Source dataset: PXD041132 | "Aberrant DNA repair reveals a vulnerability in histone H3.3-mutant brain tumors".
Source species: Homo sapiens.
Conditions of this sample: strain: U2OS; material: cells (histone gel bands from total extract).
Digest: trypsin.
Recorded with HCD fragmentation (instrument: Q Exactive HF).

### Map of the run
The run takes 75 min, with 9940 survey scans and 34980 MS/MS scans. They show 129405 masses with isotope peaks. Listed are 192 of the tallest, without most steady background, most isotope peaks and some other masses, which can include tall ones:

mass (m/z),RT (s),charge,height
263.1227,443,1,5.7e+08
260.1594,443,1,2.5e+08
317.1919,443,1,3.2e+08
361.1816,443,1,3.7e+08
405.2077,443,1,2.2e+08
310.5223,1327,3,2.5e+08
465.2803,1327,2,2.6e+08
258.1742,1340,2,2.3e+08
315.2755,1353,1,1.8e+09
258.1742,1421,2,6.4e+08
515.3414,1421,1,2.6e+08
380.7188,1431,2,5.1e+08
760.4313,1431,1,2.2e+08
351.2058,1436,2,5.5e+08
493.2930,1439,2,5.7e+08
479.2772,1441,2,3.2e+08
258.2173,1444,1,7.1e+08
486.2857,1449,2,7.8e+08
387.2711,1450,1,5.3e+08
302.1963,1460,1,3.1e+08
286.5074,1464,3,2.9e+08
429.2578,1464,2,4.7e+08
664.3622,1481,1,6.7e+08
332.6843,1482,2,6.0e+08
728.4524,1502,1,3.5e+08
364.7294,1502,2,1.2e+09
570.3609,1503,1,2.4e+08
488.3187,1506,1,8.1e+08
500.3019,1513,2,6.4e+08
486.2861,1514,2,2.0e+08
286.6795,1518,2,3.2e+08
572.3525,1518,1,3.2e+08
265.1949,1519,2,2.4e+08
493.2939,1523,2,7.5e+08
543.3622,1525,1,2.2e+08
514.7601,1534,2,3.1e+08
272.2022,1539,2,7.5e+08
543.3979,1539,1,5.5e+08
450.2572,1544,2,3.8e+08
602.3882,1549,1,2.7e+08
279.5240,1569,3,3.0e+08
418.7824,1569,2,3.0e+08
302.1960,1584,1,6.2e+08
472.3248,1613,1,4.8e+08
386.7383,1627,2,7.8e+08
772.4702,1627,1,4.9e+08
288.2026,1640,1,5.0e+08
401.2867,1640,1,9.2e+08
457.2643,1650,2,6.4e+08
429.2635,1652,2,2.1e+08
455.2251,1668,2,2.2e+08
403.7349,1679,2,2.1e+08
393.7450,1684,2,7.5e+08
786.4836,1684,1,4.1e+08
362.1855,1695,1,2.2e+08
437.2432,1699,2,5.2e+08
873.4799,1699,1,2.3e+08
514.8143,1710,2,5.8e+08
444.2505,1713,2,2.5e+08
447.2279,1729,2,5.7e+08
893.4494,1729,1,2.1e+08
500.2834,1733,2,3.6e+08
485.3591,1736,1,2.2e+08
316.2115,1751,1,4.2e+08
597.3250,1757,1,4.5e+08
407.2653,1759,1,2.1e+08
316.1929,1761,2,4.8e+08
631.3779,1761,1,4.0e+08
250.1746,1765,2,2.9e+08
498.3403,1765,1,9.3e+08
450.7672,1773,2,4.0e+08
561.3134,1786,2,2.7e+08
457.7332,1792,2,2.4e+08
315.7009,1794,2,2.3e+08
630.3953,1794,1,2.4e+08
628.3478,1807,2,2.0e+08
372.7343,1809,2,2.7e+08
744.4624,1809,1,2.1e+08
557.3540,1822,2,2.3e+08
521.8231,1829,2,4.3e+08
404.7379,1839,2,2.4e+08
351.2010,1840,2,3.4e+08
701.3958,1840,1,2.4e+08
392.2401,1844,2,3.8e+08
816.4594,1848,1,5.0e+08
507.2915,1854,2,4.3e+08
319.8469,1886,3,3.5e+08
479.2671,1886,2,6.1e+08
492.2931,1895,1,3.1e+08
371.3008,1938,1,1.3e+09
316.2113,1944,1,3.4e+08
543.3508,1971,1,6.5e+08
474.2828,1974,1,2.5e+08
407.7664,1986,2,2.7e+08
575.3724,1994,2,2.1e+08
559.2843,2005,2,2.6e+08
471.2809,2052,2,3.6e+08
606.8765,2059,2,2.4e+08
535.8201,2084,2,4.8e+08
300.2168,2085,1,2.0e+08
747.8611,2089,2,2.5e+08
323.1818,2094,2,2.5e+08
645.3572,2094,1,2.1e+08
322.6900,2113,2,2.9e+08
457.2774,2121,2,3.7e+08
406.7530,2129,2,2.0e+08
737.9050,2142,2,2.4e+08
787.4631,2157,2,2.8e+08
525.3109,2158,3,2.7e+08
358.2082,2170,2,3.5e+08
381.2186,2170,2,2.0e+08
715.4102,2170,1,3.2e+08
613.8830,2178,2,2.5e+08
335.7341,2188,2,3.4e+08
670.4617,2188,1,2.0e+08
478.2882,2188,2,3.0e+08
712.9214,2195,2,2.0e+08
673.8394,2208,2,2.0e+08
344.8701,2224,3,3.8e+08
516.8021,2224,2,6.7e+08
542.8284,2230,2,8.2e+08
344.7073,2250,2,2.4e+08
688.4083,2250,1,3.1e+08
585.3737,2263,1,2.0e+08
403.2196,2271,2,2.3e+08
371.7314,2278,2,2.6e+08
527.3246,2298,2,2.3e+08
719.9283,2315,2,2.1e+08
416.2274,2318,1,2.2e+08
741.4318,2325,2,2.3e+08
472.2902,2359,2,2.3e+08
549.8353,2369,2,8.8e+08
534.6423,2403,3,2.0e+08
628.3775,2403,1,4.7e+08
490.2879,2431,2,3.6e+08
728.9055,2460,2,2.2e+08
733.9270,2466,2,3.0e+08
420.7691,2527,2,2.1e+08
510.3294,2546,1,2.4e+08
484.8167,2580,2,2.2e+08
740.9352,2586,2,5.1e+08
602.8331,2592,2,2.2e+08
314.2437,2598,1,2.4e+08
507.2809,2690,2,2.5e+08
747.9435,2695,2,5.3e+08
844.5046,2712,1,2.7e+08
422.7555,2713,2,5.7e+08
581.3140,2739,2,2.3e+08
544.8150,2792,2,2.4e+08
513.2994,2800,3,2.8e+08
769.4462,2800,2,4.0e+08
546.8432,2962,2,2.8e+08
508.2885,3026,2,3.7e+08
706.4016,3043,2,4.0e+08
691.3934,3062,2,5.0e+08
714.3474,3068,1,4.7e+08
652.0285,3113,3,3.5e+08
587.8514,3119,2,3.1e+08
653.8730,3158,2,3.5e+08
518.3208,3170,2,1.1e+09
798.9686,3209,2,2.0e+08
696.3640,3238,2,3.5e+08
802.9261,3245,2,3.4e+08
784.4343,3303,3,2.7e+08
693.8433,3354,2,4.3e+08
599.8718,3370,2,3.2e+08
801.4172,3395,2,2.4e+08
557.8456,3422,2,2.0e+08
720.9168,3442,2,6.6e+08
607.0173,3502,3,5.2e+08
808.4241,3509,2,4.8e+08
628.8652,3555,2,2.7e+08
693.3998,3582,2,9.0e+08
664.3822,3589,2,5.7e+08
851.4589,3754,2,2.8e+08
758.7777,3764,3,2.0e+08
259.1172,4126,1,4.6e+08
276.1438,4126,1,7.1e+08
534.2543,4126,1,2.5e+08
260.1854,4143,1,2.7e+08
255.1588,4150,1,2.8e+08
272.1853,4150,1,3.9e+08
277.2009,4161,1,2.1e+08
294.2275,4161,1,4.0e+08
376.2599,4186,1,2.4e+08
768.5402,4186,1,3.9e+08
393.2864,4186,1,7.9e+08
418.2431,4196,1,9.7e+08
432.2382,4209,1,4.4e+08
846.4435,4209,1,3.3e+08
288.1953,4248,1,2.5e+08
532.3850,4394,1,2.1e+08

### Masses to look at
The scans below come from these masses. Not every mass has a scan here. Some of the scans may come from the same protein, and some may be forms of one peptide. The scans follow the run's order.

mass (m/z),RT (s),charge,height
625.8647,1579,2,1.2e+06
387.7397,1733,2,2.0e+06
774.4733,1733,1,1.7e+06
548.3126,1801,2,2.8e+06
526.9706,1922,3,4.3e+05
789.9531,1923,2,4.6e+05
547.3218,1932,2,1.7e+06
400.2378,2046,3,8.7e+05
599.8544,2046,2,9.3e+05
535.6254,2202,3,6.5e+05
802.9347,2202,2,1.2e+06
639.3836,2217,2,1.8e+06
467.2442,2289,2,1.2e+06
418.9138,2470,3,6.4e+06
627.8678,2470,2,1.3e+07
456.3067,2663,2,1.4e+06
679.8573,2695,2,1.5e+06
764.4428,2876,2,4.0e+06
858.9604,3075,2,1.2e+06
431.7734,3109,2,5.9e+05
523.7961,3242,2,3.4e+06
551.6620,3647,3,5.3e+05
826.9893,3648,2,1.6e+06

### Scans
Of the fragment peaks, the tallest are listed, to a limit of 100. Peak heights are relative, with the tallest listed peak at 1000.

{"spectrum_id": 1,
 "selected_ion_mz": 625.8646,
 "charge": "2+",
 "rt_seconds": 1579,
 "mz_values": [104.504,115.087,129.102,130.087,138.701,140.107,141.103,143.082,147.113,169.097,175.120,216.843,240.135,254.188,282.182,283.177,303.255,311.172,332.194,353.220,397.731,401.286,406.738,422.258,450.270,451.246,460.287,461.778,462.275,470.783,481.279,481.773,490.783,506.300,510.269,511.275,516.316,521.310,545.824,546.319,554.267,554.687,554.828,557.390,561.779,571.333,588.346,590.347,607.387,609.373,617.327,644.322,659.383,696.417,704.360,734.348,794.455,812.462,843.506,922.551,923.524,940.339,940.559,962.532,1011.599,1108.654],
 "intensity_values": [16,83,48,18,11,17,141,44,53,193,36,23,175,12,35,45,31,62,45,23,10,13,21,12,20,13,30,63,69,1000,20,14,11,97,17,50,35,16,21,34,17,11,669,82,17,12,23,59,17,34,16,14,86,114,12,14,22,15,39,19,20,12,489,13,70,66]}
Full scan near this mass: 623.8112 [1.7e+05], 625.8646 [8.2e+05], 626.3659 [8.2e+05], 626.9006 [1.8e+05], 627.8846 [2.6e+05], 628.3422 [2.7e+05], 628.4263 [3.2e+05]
Top hit: AAPAPK[Propionyl]AQKGQK (good)
From: Large ribosomal subunit protein eL14 (RPL14, P50914)
Assigned peaks: y8(2+) = 470.78, y10(2+) = 554.83, y8 = 940.56, int(AP) = 169.10, b3 = 240.14, int(AP-CO) = 141.10, y9(2+) = 506.30, y6 = 659.38, a2 = 115.09, y9 = 1011.60, y10 = 1108.65, b4 = 311.17, y11(2+) = 590.35, y1 = 147.11, y1-H2O = 129.10, a4 = 283.18, y3 = 332.19, b2 = 143.08, y7 = 843.51, int(PK[Propionyl]) = 282.18, int(PK[Propionyl]AQK) = 609.37, y10-NH3(2+) = 546.32, y4 = 460.29, int(APK[Propionyl]) = 353.22, y5 = 588.35, y8-NH3 = 923.52, int(PAPK[Propionyl]) = 450.27, int(PK[Propionyl]AQ) = 481.28, y1-NH3 = 130.09, int(PAPK[Propionyl]A) = 521.31, int(PK[Propionyl]-CO) = 254.19, y7(2+) = 422.26

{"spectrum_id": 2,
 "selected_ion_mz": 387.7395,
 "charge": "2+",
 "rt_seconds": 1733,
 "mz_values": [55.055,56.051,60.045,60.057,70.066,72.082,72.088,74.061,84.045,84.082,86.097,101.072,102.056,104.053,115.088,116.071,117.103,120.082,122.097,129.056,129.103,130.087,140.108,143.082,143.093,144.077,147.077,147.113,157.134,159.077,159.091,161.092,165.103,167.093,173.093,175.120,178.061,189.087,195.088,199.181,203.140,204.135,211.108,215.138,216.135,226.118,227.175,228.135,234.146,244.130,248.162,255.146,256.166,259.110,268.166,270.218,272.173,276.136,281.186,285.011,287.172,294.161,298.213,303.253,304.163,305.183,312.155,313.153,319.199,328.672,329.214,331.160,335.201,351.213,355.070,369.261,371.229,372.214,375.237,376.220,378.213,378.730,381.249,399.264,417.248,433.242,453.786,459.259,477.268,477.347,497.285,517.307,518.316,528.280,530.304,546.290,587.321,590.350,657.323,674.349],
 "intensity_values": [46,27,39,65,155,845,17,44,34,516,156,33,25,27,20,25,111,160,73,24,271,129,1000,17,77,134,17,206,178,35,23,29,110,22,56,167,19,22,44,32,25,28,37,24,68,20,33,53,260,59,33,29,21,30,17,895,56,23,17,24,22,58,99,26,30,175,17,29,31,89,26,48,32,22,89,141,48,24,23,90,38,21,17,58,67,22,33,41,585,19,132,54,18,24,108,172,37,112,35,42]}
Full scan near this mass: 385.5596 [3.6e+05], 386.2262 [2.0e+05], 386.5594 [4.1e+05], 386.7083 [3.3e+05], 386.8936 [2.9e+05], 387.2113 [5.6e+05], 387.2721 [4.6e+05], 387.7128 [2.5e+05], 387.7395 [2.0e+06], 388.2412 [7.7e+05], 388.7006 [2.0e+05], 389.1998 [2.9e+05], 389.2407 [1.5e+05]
Top hit: K[Propionyl]ITAASK (good)
From: Large ribosomal subunit protein eL14 (RPL14, P50914) (or a close relative)
Assigned peaks: a2 = 270.22, y5 = 477.27, immonium K-NH3 = 84.08, y1-H2O = 129.10, y2 = 234.15, y1 = 147.11, a1 = 157.13, y3 = 305.18, immonium L/I = 86.10, y1-NH3 = 130.09, y6 = 590.35, b2 = 298.21, y4 = 376.22, y2-H2O = 216.14, int(TAA) = 244.13, b3 = 399.26, int(TAAS) = 331.16, immonium T = 74.06, y5-H2O = 459.26, immonium S = 60.05, y3-H2O = 287.17, int(TAA-H2O) = 226.12, b3-H2O = 381.25, b2-NH3 = 281.19

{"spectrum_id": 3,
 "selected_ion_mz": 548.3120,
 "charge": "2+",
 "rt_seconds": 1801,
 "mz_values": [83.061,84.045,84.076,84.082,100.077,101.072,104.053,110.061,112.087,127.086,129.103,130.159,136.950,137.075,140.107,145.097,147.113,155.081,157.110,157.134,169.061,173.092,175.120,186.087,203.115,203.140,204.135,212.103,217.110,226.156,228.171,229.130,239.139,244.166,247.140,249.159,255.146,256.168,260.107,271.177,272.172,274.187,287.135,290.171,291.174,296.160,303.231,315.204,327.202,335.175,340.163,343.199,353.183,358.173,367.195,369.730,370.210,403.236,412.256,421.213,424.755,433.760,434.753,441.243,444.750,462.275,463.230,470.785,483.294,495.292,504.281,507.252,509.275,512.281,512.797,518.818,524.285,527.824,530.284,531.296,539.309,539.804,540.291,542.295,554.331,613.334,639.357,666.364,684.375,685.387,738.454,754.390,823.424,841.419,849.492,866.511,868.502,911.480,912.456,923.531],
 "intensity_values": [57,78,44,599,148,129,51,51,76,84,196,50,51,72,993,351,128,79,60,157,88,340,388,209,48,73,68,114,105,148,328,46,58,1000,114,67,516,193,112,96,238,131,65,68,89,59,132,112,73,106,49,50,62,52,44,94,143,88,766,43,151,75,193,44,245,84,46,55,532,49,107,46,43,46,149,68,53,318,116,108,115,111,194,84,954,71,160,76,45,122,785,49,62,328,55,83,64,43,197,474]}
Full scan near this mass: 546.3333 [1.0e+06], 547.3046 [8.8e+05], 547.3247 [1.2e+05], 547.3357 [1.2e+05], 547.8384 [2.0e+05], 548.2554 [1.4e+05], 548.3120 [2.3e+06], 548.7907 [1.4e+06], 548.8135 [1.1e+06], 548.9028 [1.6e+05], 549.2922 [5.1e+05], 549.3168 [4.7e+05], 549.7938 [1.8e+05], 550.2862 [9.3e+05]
Top hit: ATGQK[Propionyl]AAPAPK (good)
From: Large ribosomal subunit protein eL14 (RPL14, P50914)
Assigned peaks: y2 = 244.17, y6 = 554.33, y7 = 738.45, y4 = 412.26, immonium K-NH3 = 84.08, y5 = 483.29, y9 = 923.53, a2 = 145.10, b2 = 173.09, int(K[Propionyl]A-CO) = 228.17, int(GQ) = 186.09, y1-H2O = 129.10, int(K[Propionyl]A) = 256.17, y10(2+) = 512.80, y2-H2O = 226.16, int(GQK[Propionyl]) = 370.21, immonium Q = 101.07, y1 = 147.11, precursor-H2O(2+) = 539.31, b3-H2O = 212.10, y3 = 315.20, precursor-NH3(2+) = 539.80, y10-NH3(2+) = 504.28, y7(2+) = 369.73, b5 = 542.30, y9(2+) = 462.28, y8 = 866.51, b2-H2O = 155.08, immonium Q-NH3 = 84.05, b7-H2O = 666.36, y8(2+) = 433.76, int(K[Propionyl]AA) = 327.20, b6 = 613.33, int(TGQ) = 287.14, y8-NH3 = 849.49, b5-H2O = 524.29, b4 = 358.17, b4-H2O = 340.16, b7 = 684.38

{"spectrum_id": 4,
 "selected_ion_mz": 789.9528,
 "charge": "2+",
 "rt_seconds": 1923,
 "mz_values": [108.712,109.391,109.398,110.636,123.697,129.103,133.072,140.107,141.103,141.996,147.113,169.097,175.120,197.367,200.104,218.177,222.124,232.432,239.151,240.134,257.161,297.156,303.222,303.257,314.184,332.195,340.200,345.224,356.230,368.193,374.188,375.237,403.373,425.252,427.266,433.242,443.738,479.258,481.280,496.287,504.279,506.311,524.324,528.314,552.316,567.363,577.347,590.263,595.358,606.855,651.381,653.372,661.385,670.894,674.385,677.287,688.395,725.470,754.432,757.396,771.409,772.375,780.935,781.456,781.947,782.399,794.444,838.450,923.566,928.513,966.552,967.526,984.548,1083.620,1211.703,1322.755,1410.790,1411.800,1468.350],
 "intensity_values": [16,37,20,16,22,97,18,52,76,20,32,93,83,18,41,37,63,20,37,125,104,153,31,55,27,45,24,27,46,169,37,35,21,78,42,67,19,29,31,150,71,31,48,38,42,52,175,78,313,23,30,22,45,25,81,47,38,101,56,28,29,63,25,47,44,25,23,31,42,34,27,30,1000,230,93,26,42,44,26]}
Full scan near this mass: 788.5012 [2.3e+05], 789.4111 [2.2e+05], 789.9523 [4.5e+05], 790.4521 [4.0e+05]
Top hit: APAQKVPAQK[Propionyl]ATGQK (good)
From: Large ribosomal subunit protein eL14 (RPL14, P50914)
Assigned peaks: y9 = 984.55, b6 = 595.36, y10 = 1083.62, b6-H2O = 577.35, b4 = 368.19, int(PAQ) = 297.16, b5 = 496.29, b3 = 240.13, y2-H2O = 257.16, y1-H2O = 129.10, b2 = 169.10, y11 = 1211.70, int(PAQK) = 425.25, a2 = 141.10, y5 = 504.28, y4 = 433.24, b3-H2O = 222.12, y14(2+) = 754.43, a6 = 567.36, int(PAQKV) = 524.32, int(QKV) = 356.23, y3 = 332.20, y12-H2O(2+) = 661.39, y13 13C = 1411.80, int(AQKV) = 427.27, int(PAQK[Propionyl]A) = 552.32, y13 = 1410.79, int(AQ) = 200.10, y6 = 688.40, y1 = 147.11, int(PAQK[Propionyl]) = 481.28, y9-NH3 = 967.53, b5-NH3 = 479.26, y9-H2O = 966.55, y3-H2O = 314.18, y12-NH3 = 1322.76, a4 = 340.20

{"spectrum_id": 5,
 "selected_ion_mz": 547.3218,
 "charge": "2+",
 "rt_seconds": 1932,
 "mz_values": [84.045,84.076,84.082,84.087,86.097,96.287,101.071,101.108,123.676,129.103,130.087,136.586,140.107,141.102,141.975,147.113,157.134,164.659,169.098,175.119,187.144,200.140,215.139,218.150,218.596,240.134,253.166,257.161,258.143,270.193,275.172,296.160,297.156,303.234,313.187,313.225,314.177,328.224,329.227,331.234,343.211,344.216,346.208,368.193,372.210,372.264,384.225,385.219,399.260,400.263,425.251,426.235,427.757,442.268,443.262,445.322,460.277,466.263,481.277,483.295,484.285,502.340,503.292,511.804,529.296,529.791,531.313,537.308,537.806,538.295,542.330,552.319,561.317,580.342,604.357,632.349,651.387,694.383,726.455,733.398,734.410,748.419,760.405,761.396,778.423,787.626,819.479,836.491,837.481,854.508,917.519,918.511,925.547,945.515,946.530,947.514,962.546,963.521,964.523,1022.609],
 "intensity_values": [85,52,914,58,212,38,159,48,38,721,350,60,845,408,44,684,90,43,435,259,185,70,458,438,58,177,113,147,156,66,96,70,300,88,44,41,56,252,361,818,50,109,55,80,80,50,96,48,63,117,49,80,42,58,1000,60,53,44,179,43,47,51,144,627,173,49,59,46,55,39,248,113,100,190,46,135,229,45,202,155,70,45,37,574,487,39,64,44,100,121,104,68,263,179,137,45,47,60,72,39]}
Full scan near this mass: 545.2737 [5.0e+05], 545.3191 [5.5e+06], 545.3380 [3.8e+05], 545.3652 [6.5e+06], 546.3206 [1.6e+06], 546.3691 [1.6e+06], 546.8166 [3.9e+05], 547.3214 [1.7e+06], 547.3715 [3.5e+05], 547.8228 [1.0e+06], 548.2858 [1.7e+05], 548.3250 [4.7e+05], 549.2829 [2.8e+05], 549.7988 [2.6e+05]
Relative to scan 4, this peptide measures about 485.26 Da lighter. Recurring here: that scan's b2, b3, b4 and y1. Shifted by that mass, divided by the ion's charge: that scan's y11 to 726.46 (y6 here), y13 to 925.55 (y8 here), y14(2+) to 511.80 (y9(2+) here).
Top hit: APAQK[Propionyl]VPAQK (good)
From: Large ribosomal subunit protein eL14 (RPL14, P50914)
Assigned peaks: y4 = 443.26, immonium K-NH3 = 84.08, y1-H2O = 129.10, y1 = 147.11, y9(2+) = 511.80, b2 = 169.10, a2 = 141.10, y1-NH3 = 130.09, int(PAQ) = 297.16, y8 = 925.55, y5 = 542.33, b6 = 651.39, y6 = 726.46, int(PAQK[Propionyl]V) = 580.34, int(PAQK[Propionyl]) = 481.28, b3 = 240.13, immonium Q = 101.07, y2-NH3 = 258.14, y2-H2O = 257.16, y9-NH3(2+) = 503.29, y7 = 854.51, b5 = 552.32, y7-NH3 = 837.48, y2 = 275.17, int(AQK[Propionyl]) = 384.23, immonium Q-NH3 = 84.05, b4 = 368.19, y4-NH3 = 426.24, b8 = 819.48, y3 = 346.21, y4-H2O = 425.25, immonium K = 101.11, int(AQK[Propionyl]V) = 483.30, y7(2+) = 427.76, y9 = 1022.61

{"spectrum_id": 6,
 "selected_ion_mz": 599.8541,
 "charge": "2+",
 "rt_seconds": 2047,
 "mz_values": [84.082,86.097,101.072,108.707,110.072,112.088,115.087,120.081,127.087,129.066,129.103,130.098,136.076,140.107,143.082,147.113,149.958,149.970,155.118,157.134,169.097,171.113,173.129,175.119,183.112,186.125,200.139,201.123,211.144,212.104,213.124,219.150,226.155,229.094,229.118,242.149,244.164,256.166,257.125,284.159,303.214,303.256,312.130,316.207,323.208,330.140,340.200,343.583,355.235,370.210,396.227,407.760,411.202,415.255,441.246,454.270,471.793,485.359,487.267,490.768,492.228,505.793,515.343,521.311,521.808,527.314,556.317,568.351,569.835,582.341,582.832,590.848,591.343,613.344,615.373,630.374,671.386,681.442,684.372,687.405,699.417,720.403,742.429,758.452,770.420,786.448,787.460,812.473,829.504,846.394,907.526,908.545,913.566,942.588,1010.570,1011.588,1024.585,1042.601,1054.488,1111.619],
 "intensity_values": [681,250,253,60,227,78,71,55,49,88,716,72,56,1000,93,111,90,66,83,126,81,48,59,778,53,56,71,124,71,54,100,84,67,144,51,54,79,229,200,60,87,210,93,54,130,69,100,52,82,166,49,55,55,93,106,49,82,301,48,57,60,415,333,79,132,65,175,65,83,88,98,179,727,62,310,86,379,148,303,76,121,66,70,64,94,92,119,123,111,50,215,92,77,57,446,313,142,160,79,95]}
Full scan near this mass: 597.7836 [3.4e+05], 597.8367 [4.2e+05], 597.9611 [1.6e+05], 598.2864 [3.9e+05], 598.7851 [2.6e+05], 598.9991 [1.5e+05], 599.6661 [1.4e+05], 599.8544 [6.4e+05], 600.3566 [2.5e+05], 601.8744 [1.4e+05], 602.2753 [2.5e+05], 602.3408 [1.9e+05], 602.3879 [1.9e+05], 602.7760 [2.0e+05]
Top hit: GAQLAKDIARR (firm)
From: U2 small nuclear ribonucleoprotein A' (SNRPA1, P09661)
Assigned peaks: y1 = 175.12, precursor-NH3(2+) = 591.34, immonium K-NH3 = 84.08, y4 = 515.34, b7 = 684.37, a2 = 101.07, immonium L/I = 86.10, b3 = 257.13, precursor-H2O(2+) = 590.85, b4 = 370.21, b10 = 1024.59, y7-NH3 = 812.47, y7 = 829.50, b5 = 441.25, y7(2+) = 415.26, b2 = 129.07, y5 = 630.37, y8(2+) = 471.79, immonium R-NH3 = 112.09, y9-NH3(2+) = 527.31, y5-NH3 = 613.34, y8 = 942.59

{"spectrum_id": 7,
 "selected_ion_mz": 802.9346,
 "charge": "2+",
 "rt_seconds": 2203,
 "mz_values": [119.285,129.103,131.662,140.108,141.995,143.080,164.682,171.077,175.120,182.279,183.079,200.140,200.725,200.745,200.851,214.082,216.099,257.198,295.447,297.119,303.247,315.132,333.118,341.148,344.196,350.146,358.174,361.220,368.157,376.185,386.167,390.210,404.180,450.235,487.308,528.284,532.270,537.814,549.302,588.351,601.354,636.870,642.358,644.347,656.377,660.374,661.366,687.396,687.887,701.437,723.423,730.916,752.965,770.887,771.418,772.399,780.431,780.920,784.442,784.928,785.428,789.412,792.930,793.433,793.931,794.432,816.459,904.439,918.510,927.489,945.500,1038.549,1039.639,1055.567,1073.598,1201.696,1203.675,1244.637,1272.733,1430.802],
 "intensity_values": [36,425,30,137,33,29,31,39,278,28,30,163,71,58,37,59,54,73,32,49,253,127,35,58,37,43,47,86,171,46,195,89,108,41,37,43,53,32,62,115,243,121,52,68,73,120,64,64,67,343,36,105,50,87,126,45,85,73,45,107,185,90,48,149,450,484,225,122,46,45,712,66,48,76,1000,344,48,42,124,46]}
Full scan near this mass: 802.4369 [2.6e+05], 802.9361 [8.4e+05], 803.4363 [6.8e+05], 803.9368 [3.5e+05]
Top hit: GSSTAKKEDINLSVR (firm)
From: Pachytene checkpoint protein 2 homolog (TRIP13, Q15645)
Assigned peaks: y9 = 1073.60, y8 = 945.50, precursor-NH3(2+) = 794.43, precursor-H2O(2+) = 793.93, y10 = 1201.70, y6 = 701.44, y1 = 175.12, y10(2+) = 601.35, y7 = 816.46, b5-H2O = 386.17, int(AK) = 200.14, b4-H2O = 315.13, y11 = 1272.73, b9 = 904.44, y11(2+) = 636.87, b7 = 660.37, y5 = 588.35, b5 = 404.18, y13(2+) = 730.92, b8 = 789.41, y3 = 361.22, int(KK) = 257.20, y12(2+) = 687.40, b3-H2O = 214.08, b6 = 532.27, b7-H2O = 642.36, a5 = 376.19, b8-NH3 = 772.40, y8-H2O = 927.49, b12 = 1244.64, y3-NH3 = 344.20

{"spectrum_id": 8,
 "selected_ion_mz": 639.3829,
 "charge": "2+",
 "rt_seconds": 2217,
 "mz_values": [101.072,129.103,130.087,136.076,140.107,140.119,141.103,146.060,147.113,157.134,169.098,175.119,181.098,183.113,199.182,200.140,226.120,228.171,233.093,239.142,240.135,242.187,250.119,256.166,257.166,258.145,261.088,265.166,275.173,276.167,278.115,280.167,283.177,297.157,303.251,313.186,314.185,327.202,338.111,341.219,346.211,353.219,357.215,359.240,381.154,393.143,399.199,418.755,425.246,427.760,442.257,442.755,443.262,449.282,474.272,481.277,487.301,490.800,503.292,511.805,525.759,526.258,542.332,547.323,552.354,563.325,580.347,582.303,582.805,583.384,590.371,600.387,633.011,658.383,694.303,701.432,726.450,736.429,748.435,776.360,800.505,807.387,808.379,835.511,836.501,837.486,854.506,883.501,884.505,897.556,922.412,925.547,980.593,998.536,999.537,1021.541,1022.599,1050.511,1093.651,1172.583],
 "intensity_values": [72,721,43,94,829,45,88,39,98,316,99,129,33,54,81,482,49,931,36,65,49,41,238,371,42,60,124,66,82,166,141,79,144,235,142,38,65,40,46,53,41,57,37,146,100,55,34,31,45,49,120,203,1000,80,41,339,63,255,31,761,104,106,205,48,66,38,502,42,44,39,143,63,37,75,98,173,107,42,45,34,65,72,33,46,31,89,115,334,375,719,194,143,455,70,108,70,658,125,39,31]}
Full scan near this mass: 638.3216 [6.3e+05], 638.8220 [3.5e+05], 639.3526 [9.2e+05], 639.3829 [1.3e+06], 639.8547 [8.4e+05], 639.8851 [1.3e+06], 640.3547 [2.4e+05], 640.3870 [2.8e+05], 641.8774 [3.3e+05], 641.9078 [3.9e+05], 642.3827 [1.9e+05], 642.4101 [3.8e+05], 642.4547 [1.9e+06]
Relative to scan 5, this peptide measures about 184.12 Da heavier. The peaks in common include that scan's y4, y5, y6, y7, y7(2+), y8, y9 and y9(2+). Shifted by that mass: that scan's b2 to 353.22 (b3 here), b5 to 736.43 (b6 here), b6 to 835.51 (b7 here).
Top hit: K[Propionyl]APAQK[Propionyl]VPAQK (good)
From: Large ribosomal subunit protein eL14 (RPL14, P50914)
Assigned peaks: y4 = 443.26, a2 = 228.17, y9(2+) = 511.81, y1-H2O = 129.10, y9 = 1022.60, int(PAQK[Propionyl]V) = 580.35, b2 = 256.17, int(PAQK[Propionyl]) = 481.28, a1 = 157.13, int(PAQ) = 297.16, y5 = 542.33, y8 = 925.55, y7 = 854.51, y6 = 726.45, y1 = 147.11, y7-NH3 = 837.49, y2 = 275.17, immonium Q = 101.07, b2-NH3 = 239.14, y2-NH3 = 258.15, b3 = 353.22, int(APA) = 240.14, y7(2+) = 427.76, y10(2+) = 547.32, b7 = 835.51, y1-NH3 = 130.09, b6 = 736.43, y3 = 346.21, y10 = 1093.65, y9-NH3(2+) = 503.29

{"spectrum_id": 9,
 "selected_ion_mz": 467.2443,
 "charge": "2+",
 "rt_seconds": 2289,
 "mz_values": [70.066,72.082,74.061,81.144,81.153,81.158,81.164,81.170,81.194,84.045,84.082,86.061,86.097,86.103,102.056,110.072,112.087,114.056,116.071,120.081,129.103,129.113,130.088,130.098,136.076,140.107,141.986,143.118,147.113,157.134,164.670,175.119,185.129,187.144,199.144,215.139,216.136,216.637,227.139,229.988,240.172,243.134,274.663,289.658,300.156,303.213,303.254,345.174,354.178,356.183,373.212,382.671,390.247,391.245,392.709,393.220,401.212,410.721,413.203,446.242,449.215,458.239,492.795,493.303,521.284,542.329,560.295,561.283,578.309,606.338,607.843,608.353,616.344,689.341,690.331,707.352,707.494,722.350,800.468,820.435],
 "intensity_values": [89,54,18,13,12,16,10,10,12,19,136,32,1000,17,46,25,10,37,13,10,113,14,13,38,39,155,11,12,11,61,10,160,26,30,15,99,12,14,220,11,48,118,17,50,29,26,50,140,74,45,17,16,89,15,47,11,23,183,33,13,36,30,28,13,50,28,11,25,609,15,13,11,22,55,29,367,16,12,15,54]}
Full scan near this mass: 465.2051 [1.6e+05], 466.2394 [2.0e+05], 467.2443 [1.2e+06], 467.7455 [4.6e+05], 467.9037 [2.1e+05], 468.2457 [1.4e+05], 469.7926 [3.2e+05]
Top hit: [Acetyl]-ALEGMSKR (firm)
From: RNA-binding protein 34 (RBM34, P42696)
Assigned peaks: immonium L/I = 86.10, y5 = 578.31, y6 = 707.35, b2 = 227.14, y7(2+) = 410.72, y1 = 175.12, y6-H2O(2+) = 345.17, immonium K-NH3 = 84.08, int(LE) = 243.13, int(LE-CO) = 215.14, y3 = 390.25, y6(2+) = 354.18, y6-H2O = 689.34, y7 = 820.44, y5(2+) = 289.66, y4 = 521.28, immonium E = 102.06, b3 = 356.18, b1 = 114.06, b4 = 413.20, a1 = 86.06, precursor-H2O(2+) = 458.24, int(LEG) = 300.16, y6-NH3 = 690.33, y2 = 303.21, y5-NH3 = 561.28, immonium E-H2O = 84.05, a2 = 199.14, immonium R = 129.11, int(SK) = 216.14, y5-H2O = 560.30, immonium R-NH3 = 112.09

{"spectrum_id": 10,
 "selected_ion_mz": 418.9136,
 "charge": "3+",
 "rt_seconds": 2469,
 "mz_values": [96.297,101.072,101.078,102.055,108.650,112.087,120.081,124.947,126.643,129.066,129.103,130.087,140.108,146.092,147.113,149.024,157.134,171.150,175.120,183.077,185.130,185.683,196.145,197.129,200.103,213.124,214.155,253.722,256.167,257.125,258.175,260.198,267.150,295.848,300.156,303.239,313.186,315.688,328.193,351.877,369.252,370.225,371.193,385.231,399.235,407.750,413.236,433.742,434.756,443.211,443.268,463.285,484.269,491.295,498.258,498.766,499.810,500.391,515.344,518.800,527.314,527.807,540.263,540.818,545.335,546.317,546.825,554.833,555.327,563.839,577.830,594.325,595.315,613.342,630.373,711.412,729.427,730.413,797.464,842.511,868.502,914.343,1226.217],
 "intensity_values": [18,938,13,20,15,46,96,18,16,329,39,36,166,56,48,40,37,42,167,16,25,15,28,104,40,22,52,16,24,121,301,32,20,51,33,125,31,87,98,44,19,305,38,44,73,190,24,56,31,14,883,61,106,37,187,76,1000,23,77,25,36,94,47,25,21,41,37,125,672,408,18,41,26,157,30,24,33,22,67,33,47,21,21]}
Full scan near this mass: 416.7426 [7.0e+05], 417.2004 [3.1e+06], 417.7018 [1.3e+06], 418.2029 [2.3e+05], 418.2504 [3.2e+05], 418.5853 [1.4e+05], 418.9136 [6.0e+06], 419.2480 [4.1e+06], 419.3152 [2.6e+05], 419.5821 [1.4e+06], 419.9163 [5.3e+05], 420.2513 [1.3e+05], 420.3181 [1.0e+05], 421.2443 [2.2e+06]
Relative to scan 6, the neutral mass is about 56.03 Da heavier. Recurring here: that scan's b2, b3, y1, y4 and y5. Shifted by that mass, divided by the ion's charge: scan 6's y7(2+) to 443.27, y8(2+) to 499.81.
Top hit: GAQLAK[Propionyl]DIARR (good)
From: U2 small nuclear ribonucleoprotein A' (SNRPA1, P09661)
Assigned peaks: y8(2+) = 499.81, a2 = 101.07, y7(2+) = 443.27, y9-NH3(2+) = 555.33, y9(2+) = 563.84, b2 = 129.07, y4(2+) = 258.18, y6(2+) = 407.75, y1 = 175.12, y5-NH3 = 613.34, y9-H2O(2+) = 554.83, b3 = 257.13, y5(2+) = 315.69, y4 = 515.34, y6-NH3(2+) = 399.24, y6-NH3 = 797.46, y7-NH3 = 868.50, immonium R-NH3 = 112.09, y3-NH3 = 385.23, int(AQ) = 200.10, int(AK[Propionyl]D) = 371.19, int(LA-CO) = 157.13, y8-NH3(2+) = 491.30, int(K[Propionyl]D) = 300.16, y7-NH3(2+) = 434.76, b6(2+) = 313.19, y5 = 630.37, int(LA) = 185.13, b10(2+) = 540.82, int(AK[Propionyl]) = 256.17, precursor-NH3(3+) = 413.24, int(LAK[Propionyl]) = 369.25

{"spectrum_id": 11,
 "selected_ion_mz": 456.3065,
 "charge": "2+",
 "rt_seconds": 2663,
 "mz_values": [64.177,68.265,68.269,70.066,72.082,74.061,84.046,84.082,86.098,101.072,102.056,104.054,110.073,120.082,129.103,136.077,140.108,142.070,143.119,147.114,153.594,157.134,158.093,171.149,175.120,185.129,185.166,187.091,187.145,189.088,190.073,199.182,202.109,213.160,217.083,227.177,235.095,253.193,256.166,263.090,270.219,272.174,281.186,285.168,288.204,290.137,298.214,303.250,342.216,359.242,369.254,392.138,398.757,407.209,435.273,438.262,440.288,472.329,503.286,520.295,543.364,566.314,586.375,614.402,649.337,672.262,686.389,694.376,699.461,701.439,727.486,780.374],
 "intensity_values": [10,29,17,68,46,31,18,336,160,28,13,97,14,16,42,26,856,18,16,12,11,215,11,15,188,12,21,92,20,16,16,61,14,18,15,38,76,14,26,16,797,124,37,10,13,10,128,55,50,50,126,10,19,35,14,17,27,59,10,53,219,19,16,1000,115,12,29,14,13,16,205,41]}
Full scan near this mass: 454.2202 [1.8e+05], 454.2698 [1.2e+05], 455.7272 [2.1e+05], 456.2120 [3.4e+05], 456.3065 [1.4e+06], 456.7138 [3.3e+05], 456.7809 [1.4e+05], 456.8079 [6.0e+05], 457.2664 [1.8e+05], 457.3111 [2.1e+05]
Top hit: K[Propionyl]LAAIK[Propionyl]R (good)
From: RNA-binding protein 34 (RBM34, P42696)
Assigned peaks: y5 = 614.40, a2 = 270.22, y4 = 543.36, a1 = 157.13, y6 = 727.49, y1 = 175.12, immonium L/I = 86.10, b2 = 298.21, b3 = 369.25, y3 = 472.33, y2-NH3 = 342.22, y2 = 359.24, b2-NH3 = 281.19, b4 = 440.29, int(LAA) = 256.17, int(LA) = 185.13, y1-NH3 = 158.09

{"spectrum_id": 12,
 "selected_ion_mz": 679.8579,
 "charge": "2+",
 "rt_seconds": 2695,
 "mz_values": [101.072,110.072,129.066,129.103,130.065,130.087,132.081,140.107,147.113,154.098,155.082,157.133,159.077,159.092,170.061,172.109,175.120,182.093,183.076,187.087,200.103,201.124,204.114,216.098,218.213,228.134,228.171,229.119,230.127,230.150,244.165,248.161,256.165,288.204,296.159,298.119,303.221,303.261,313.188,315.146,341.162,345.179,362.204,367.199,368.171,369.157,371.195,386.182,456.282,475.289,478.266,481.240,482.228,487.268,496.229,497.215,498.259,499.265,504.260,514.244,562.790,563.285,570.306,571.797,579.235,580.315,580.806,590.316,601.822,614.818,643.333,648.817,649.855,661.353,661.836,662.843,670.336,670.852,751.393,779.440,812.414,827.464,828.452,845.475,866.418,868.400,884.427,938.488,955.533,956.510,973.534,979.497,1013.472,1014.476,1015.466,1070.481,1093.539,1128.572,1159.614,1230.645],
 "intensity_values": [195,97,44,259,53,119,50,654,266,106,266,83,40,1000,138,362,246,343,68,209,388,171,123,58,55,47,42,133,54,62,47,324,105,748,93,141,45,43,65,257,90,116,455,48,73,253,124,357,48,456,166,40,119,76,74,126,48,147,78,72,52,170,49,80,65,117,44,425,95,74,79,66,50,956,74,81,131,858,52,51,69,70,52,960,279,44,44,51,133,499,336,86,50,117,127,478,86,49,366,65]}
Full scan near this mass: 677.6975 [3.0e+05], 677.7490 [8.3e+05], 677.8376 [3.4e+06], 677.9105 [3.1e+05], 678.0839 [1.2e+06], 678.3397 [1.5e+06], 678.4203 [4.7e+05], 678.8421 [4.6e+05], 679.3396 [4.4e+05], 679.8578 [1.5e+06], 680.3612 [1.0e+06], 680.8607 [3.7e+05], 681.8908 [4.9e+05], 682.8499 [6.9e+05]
Top hit: QAWQK[Propionyl]ADINTK (good)
From: Large ribosomal subunit protein eL14 (RPL14, P50914)
Assigned peaks: immonium W = 159.09, y7 = 845.48, y6 = 661.35, precursor-H2O(2+) = 670.85, y8-NH3 = 956.51, y4 = 475.29, y3 = 362.20, y5 = 590.32, b2 = 200.10, y9 = 1159.61, a2 = 172.11, b3 = 386.18, b2-H2O = 182.09, y8 = 973.53, y2 = 248.16, b7-H2O = 866.42, y1 = 147.11, y1-H2O = 129.10, int(WQ) = 315.15, b3-NH3 = 369.16, a1 = 101.07, int(DI-CO) = 201.12, y8-H2O(2+) = 478.27, b8(2+) = 499.27, int(DI) = 229.12, y8-H2O = 955.53, b4-NH3 = 497.22, int(K[Propionyl]AD) = 371.20, y1-NH3 = 130.09, y9(2+) = 580.32, y3-NH3 = 345.18, int(K[Propionyl]A) = 256.17, b8-H2O = 979.50, b9-H2O = 1093.54, y9-NH3(2+) = 571.80, y8(2+) = 487.27, b4-H2O = 496.23, b3-H2O = 368.17, b4 = 514.24, y7-H2O = 827.46, b2-NH3 = 183.08, int(QK[Propionyl]) = 313.19, y10 = 1230.65, y2-H2O = 230.15, int(NT) = 216.10, y7-NH3 = 828.45, b6-H2O = 751.39, int(AWQK[Propionyl]) = 570.31, int(IN) = 228.13, b7 = 884.43, int(K[Propionyl]A-CO) = 228.17

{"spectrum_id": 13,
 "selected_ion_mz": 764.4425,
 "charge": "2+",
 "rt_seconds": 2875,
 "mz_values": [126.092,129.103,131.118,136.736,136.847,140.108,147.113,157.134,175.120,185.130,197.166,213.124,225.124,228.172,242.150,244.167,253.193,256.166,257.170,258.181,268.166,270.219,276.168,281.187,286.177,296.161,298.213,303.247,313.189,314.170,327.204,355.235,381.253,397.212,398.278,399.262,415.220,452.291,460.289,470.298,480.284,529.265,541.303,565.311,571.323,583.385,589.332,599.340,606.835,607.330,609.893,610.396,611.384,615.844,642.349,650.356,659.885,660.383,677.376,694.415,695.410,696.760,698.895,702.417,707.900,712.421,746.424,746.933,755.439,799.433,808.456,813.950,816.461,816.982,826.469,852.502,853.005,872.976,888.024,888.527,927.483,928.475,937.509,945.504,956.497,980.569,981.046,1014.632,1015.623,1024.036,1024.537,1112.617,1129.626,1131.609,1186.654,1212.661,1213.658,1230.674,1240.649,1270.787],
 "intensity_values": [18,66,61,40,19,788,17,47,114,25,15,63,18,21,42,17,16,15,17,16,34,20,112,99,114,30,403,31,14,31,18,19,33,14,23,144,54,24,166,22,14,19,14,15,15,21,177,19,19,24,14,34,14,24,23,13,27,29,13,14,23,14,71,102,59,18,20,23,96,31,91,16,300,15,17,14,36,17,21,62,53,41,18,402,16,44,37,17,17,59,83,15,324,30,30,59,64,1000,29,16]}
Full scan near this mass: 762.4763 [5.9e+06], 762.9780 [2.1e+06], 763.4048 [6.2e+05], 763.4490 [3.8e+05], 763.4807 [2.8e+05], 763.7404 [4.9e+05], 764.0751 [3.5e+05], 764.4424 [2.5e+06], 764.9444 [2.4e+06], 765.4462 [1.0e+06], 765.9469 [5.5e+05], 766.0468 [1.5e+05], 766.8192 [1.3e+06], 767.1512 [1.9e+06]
Top hit: LATLNEK[Propionyl]LTALER (good)
From: Protein BRICK1 (BRK1, Q8WUW1)
Assigned peaks: y9 = 1129.63, y5 = 589.33, b4 = 399.26, y1 = 175.12, b3 = 286.18, y6 = 702.42, precursor-H2O(2+) = 755.44, b7-H2O = 808.46, y12-H2O(2+) = 698.90, y12(2+) = 707.90, int(TALE) = 415.22, a2 = 157.13, b3-H2O = 268.17, b4-H2O = 381.25, int(ALE) = 314.17, int(ALE-H2O) = 296.16, b2 = 185.13, b6 = 642.35, int(K[Propionyl]LTA) = 470.30, b7 = 826.47, a3 = 258.18, y9(2+) = 565.31, y5-H2O = 571.32, int(LNEK[Propionyl]) = 541.30

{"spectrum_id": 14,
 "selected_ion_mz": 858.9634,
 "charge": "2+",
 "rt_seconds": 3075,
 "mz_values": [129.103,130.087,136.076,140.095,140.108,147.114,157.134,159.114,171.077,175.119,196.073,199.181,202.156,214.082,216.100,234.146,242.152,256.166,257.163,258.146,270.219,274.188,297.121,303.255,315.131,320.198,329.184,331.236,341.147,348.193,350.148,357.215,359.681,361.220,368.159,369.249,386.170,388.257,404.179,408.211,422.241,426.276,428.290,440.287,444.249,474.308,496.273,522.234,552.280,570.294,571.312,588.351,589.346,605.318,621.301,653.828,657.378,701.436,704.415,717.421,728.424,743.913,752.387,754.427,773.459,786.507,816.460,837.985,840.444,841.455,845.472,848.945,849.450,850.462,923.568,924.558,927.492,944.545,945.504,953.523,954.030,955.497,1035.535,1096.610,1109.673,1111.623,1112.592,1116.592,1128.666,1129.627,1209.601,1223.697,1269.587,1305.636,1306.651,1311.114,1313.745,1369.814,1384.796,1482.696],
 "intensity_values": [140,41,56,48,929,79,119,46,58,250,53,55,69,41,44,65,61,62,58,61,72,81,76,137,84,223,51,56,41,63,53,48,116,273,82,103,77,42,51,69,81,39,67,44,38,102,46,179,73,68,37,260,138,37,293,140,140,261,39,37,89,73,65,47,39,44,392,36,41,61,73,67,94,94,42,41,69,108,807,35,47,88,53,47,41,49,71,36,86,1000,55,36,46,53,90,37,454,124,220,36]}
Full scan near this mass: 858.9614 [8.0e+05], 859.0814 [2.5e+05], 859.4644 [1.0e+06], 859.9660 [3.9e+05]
Compared with scan 7, the neutral mass is about 112.06 Da heavier. The peaks in common include scan 7's b5, y1, y3, y5, y6, y7 and y8. Shifted by that mass, divided by the ion's charge: that scan's y10 to 1313.75, y10(2+) to 657.38, y11 to 1384.80.
Top hit: GSSTAK[Propionyl]K[Propionyl]EDINLSVR (good)
From: Pachytene checkpoint protein 2 homolog (TRIP13, Q15645)
Assigned peaks: y9 = 1129.63, y8 = 945.50, y10 = 1313.75, y7 = 816.46, y3 = 361.22, y6 = 701.44, y5 = 588.35, y1 = 175.12, y11 = 1384.80, y10(2+) = 657.38, int(K[Propionyl]K[Propionyl]) = 369.25, y4 = 474.31, b4-H2O = 315.13, y2 = 274.19, b5-H2O = 386.17, y9-NH3 = 1112.59, y8-H2O = 927.49, b6-H2O = 570.29, int(AK[Propionyl]) = 256.17, y2-NH3 = 257.16, b5 = 404.18, y9-H2O = 1111.62, int(TAK[Propionyl]) = 357.22, int(AK[Propionyl]K[Propionyl]) = 440.29, b3-H2O = 214.08, int(STAK[Propionyl]) = 444.25

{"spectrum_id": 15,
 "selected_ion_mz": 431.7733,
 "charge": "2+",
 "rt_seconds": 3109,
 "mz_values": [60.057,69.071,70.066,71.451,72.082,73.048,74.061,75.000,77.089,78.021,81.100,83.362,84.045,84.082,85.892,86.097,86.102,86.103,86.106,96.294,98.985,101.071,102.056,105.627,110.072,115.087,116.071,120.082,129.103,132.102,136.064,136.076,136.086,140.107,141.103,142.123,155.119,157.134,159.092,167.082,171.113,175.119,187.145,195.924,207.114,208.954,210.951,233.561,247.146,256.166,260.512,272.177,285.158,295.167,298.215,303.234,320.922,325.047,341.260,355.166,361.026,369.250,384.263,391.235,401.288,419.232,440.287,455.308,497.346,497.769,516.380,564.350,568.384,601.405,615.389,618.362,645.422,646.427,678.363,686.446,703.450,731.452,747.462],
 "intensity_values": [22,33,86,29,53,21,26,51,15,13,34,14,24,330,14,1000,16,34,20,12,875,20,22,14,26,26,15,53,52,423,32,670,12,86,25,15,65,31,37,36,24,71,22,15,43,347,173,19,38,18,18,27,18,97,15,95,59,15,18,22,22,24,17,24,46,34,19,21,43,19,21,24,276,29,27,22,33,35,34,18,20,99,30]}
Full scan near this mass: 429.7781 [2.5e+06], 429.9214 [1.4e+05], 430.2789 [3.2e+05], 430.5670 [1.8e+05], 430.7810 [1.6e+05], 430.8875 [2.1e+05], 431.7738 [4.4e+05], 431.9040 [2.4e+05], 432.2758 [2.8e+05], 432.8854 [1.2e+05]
Top hit: KK[Propionyl]LAAYI (fair) or K[Propionyl]KLAAYI (speculative)
Localization is not certain.
From: Pachytene checkpoint protein 2 homolog (TRIP13, Q15645), if the peptide is right
Assigned peaks for the first candidate: immonium L/I = 86.10, immonium Y = 136.08, y1 = 132.10, immonium K-NH3 = 84.08, b5 = 568.38, b6 = 731.45, y2 = 295.17, b4 = 497.35, y4-H2O = 419.23, int(K[Propionyl]LA) = 369.25, a6 = 703.45, int(K[Propionyl]LAA) = 440.29, int(LAA) = 256.17, int(K[Propionyl]L) = 298.22

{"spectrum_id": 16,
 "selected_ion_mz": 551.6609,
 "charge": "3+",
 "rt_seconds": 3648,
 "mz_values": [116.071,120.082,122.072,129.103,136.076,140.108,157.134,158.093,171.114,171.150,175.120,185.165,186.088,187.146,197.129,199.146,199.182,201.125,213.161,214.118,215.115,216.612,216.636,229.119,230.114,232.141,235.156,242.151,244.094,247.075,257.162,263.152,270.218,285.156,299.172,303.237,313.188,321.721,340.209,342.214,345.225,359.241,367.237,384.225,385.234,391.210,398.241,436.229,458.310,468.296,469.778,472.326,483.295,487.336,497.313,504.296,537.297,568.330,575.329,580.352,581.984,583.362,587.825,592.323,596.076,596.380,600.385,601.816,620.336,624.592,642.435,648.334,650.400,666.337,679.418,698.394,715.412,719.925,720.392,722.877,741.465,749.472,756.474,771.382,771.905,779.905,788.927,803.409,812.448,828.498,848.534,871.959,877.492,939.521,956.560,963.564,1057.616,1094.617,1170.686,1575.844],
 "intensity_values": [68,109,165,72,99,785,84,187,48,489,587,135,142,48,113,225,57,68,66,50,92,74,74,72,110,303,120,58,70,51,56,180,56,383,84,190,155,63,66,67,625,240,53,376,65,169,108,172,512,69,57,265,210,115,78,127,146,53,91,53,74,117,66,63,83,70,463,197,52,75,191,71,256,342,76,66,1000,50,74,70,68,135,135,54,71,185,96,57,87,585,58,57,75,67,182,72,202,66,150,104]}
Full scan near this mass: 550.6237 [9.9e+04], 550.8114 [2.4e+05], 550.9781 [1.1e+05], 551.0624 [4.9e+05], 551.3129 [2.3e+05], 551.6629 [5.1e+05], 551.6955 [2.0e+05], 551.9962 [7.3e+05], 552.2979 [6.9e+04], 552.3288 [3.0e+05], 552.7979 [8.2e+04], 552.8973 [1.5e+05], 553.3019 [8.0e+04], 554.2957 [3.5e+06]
Top hit: VVNAVLTQIDQIK[Propionyl]R (good)
From: Pachytene checkpoint protein 2 homolog (TRIP13, Q15645)
Assigned peaks: y5 = 715.41, y1 = 175.12, y6 = 828.50, a2 = 171.15, y4 = 600.39, int(VNA) = 285.16, b4 = 384.23, y3 = 472.33, y2 = 359.24, b2 = 199.15, b5 = 483.30, y1-NH3 = 158.09, y7 = 956.56, b3 = 313.19, y9 = 1170.69, y4-NH3 = 583.36, int(NAVL) = 398.24, b7-H2O = 679.42, b6 = 596.38, y7-NH3 = 939.52, y2-NH3 = 342.21, y7-H2O(2+) = 469.78

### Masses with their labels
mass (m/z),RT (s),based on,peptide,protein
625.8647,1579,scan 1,AAPAPK[Propionyl]AQKGQK,RPL14
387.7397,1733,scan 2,K[Propionyl]ITAASK,RPL14 (or a close relative)
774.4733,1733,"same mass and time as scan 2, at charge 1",K[Propionyl]ITAASK,RPL14 (or a close relative)
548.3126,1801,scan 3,ATGQK[Propionyl]AAPAPK,RPL14
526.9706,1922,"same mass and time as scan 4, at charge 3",APAQKVPAQK[Propionyl]ATGQK,RPL14
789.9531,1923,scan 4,APAQKVPAQK[Propionyl]ATGQK,RPL14
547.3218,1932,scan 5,APAQK[Propionyl]VPAQK,RPL14
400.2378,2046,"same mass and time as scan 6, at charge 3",GAQLAKDIARR,SNRPA1
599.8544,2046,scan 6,GAQLAKDIARR,SNRPA1
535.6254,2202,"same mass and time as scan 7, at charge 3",GSSTAKKEDINLSVR,TRIP13
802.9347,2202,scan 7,GSSTAKKEDINLSVR,TRIP13
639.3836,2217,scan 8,K[Propionyl]APAQK[Propionyl]VPAQK,RPL14
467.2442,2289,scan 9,[Acetyl]-ALEGMSKR,RBM34
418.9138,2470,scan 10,GAQLAK[Propionyl]DIARR,SNRPA1
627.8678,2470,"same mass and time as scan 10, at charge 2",GAQLAK[Propionyl]DIARR,SNRPA1
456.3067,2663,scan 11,K[Propionyl]LAAIK[Propionyl]R,RBM34
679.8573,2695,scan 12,QAWQK[Propionyl]ADINTK,RPL14
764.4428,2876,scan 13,LATLNEK[Propionyl]LTALER,BRK1
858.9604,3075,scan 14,GSSTAK[Propionyl]K[Propionyl]EDINLSVR,TRIP13
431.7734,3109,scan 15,KK[Propionyl]LAAYI (uncertain),"TRIP13, if the peptide is right"
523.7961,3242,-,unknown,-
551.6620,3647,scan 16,VVNAVLTQIDQIK[Propionyl]R,TRIP13
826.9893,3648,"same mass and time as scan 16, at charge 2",VVNAVLTQIDQIK[Propionyl]R,TRIP13

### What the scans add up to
- Scans 1, 2, 3, 4, 5, 8 and 12: 7 peptides of Large ribosomal subunit protein eL14 (RPL14, P50914). These scans cover residues 75-85 and 165-199 of its 215 residues. 1 of the peptides could also come from a close relative.
- Scans 7, 14 and 16: 2 peptides of Pachytene checkpoint protein 2 homolog (TRIP13, Q15645). These scans cover residues 29-43 and 276-289 of its 432 residues. Scan 15 may belong here too.
- Scans 9 and 11: 2 peptides of RNA-binding protein 34 (RBM34, P42696). These scans cover residues 2-9 and 229-235 of its 430 residues.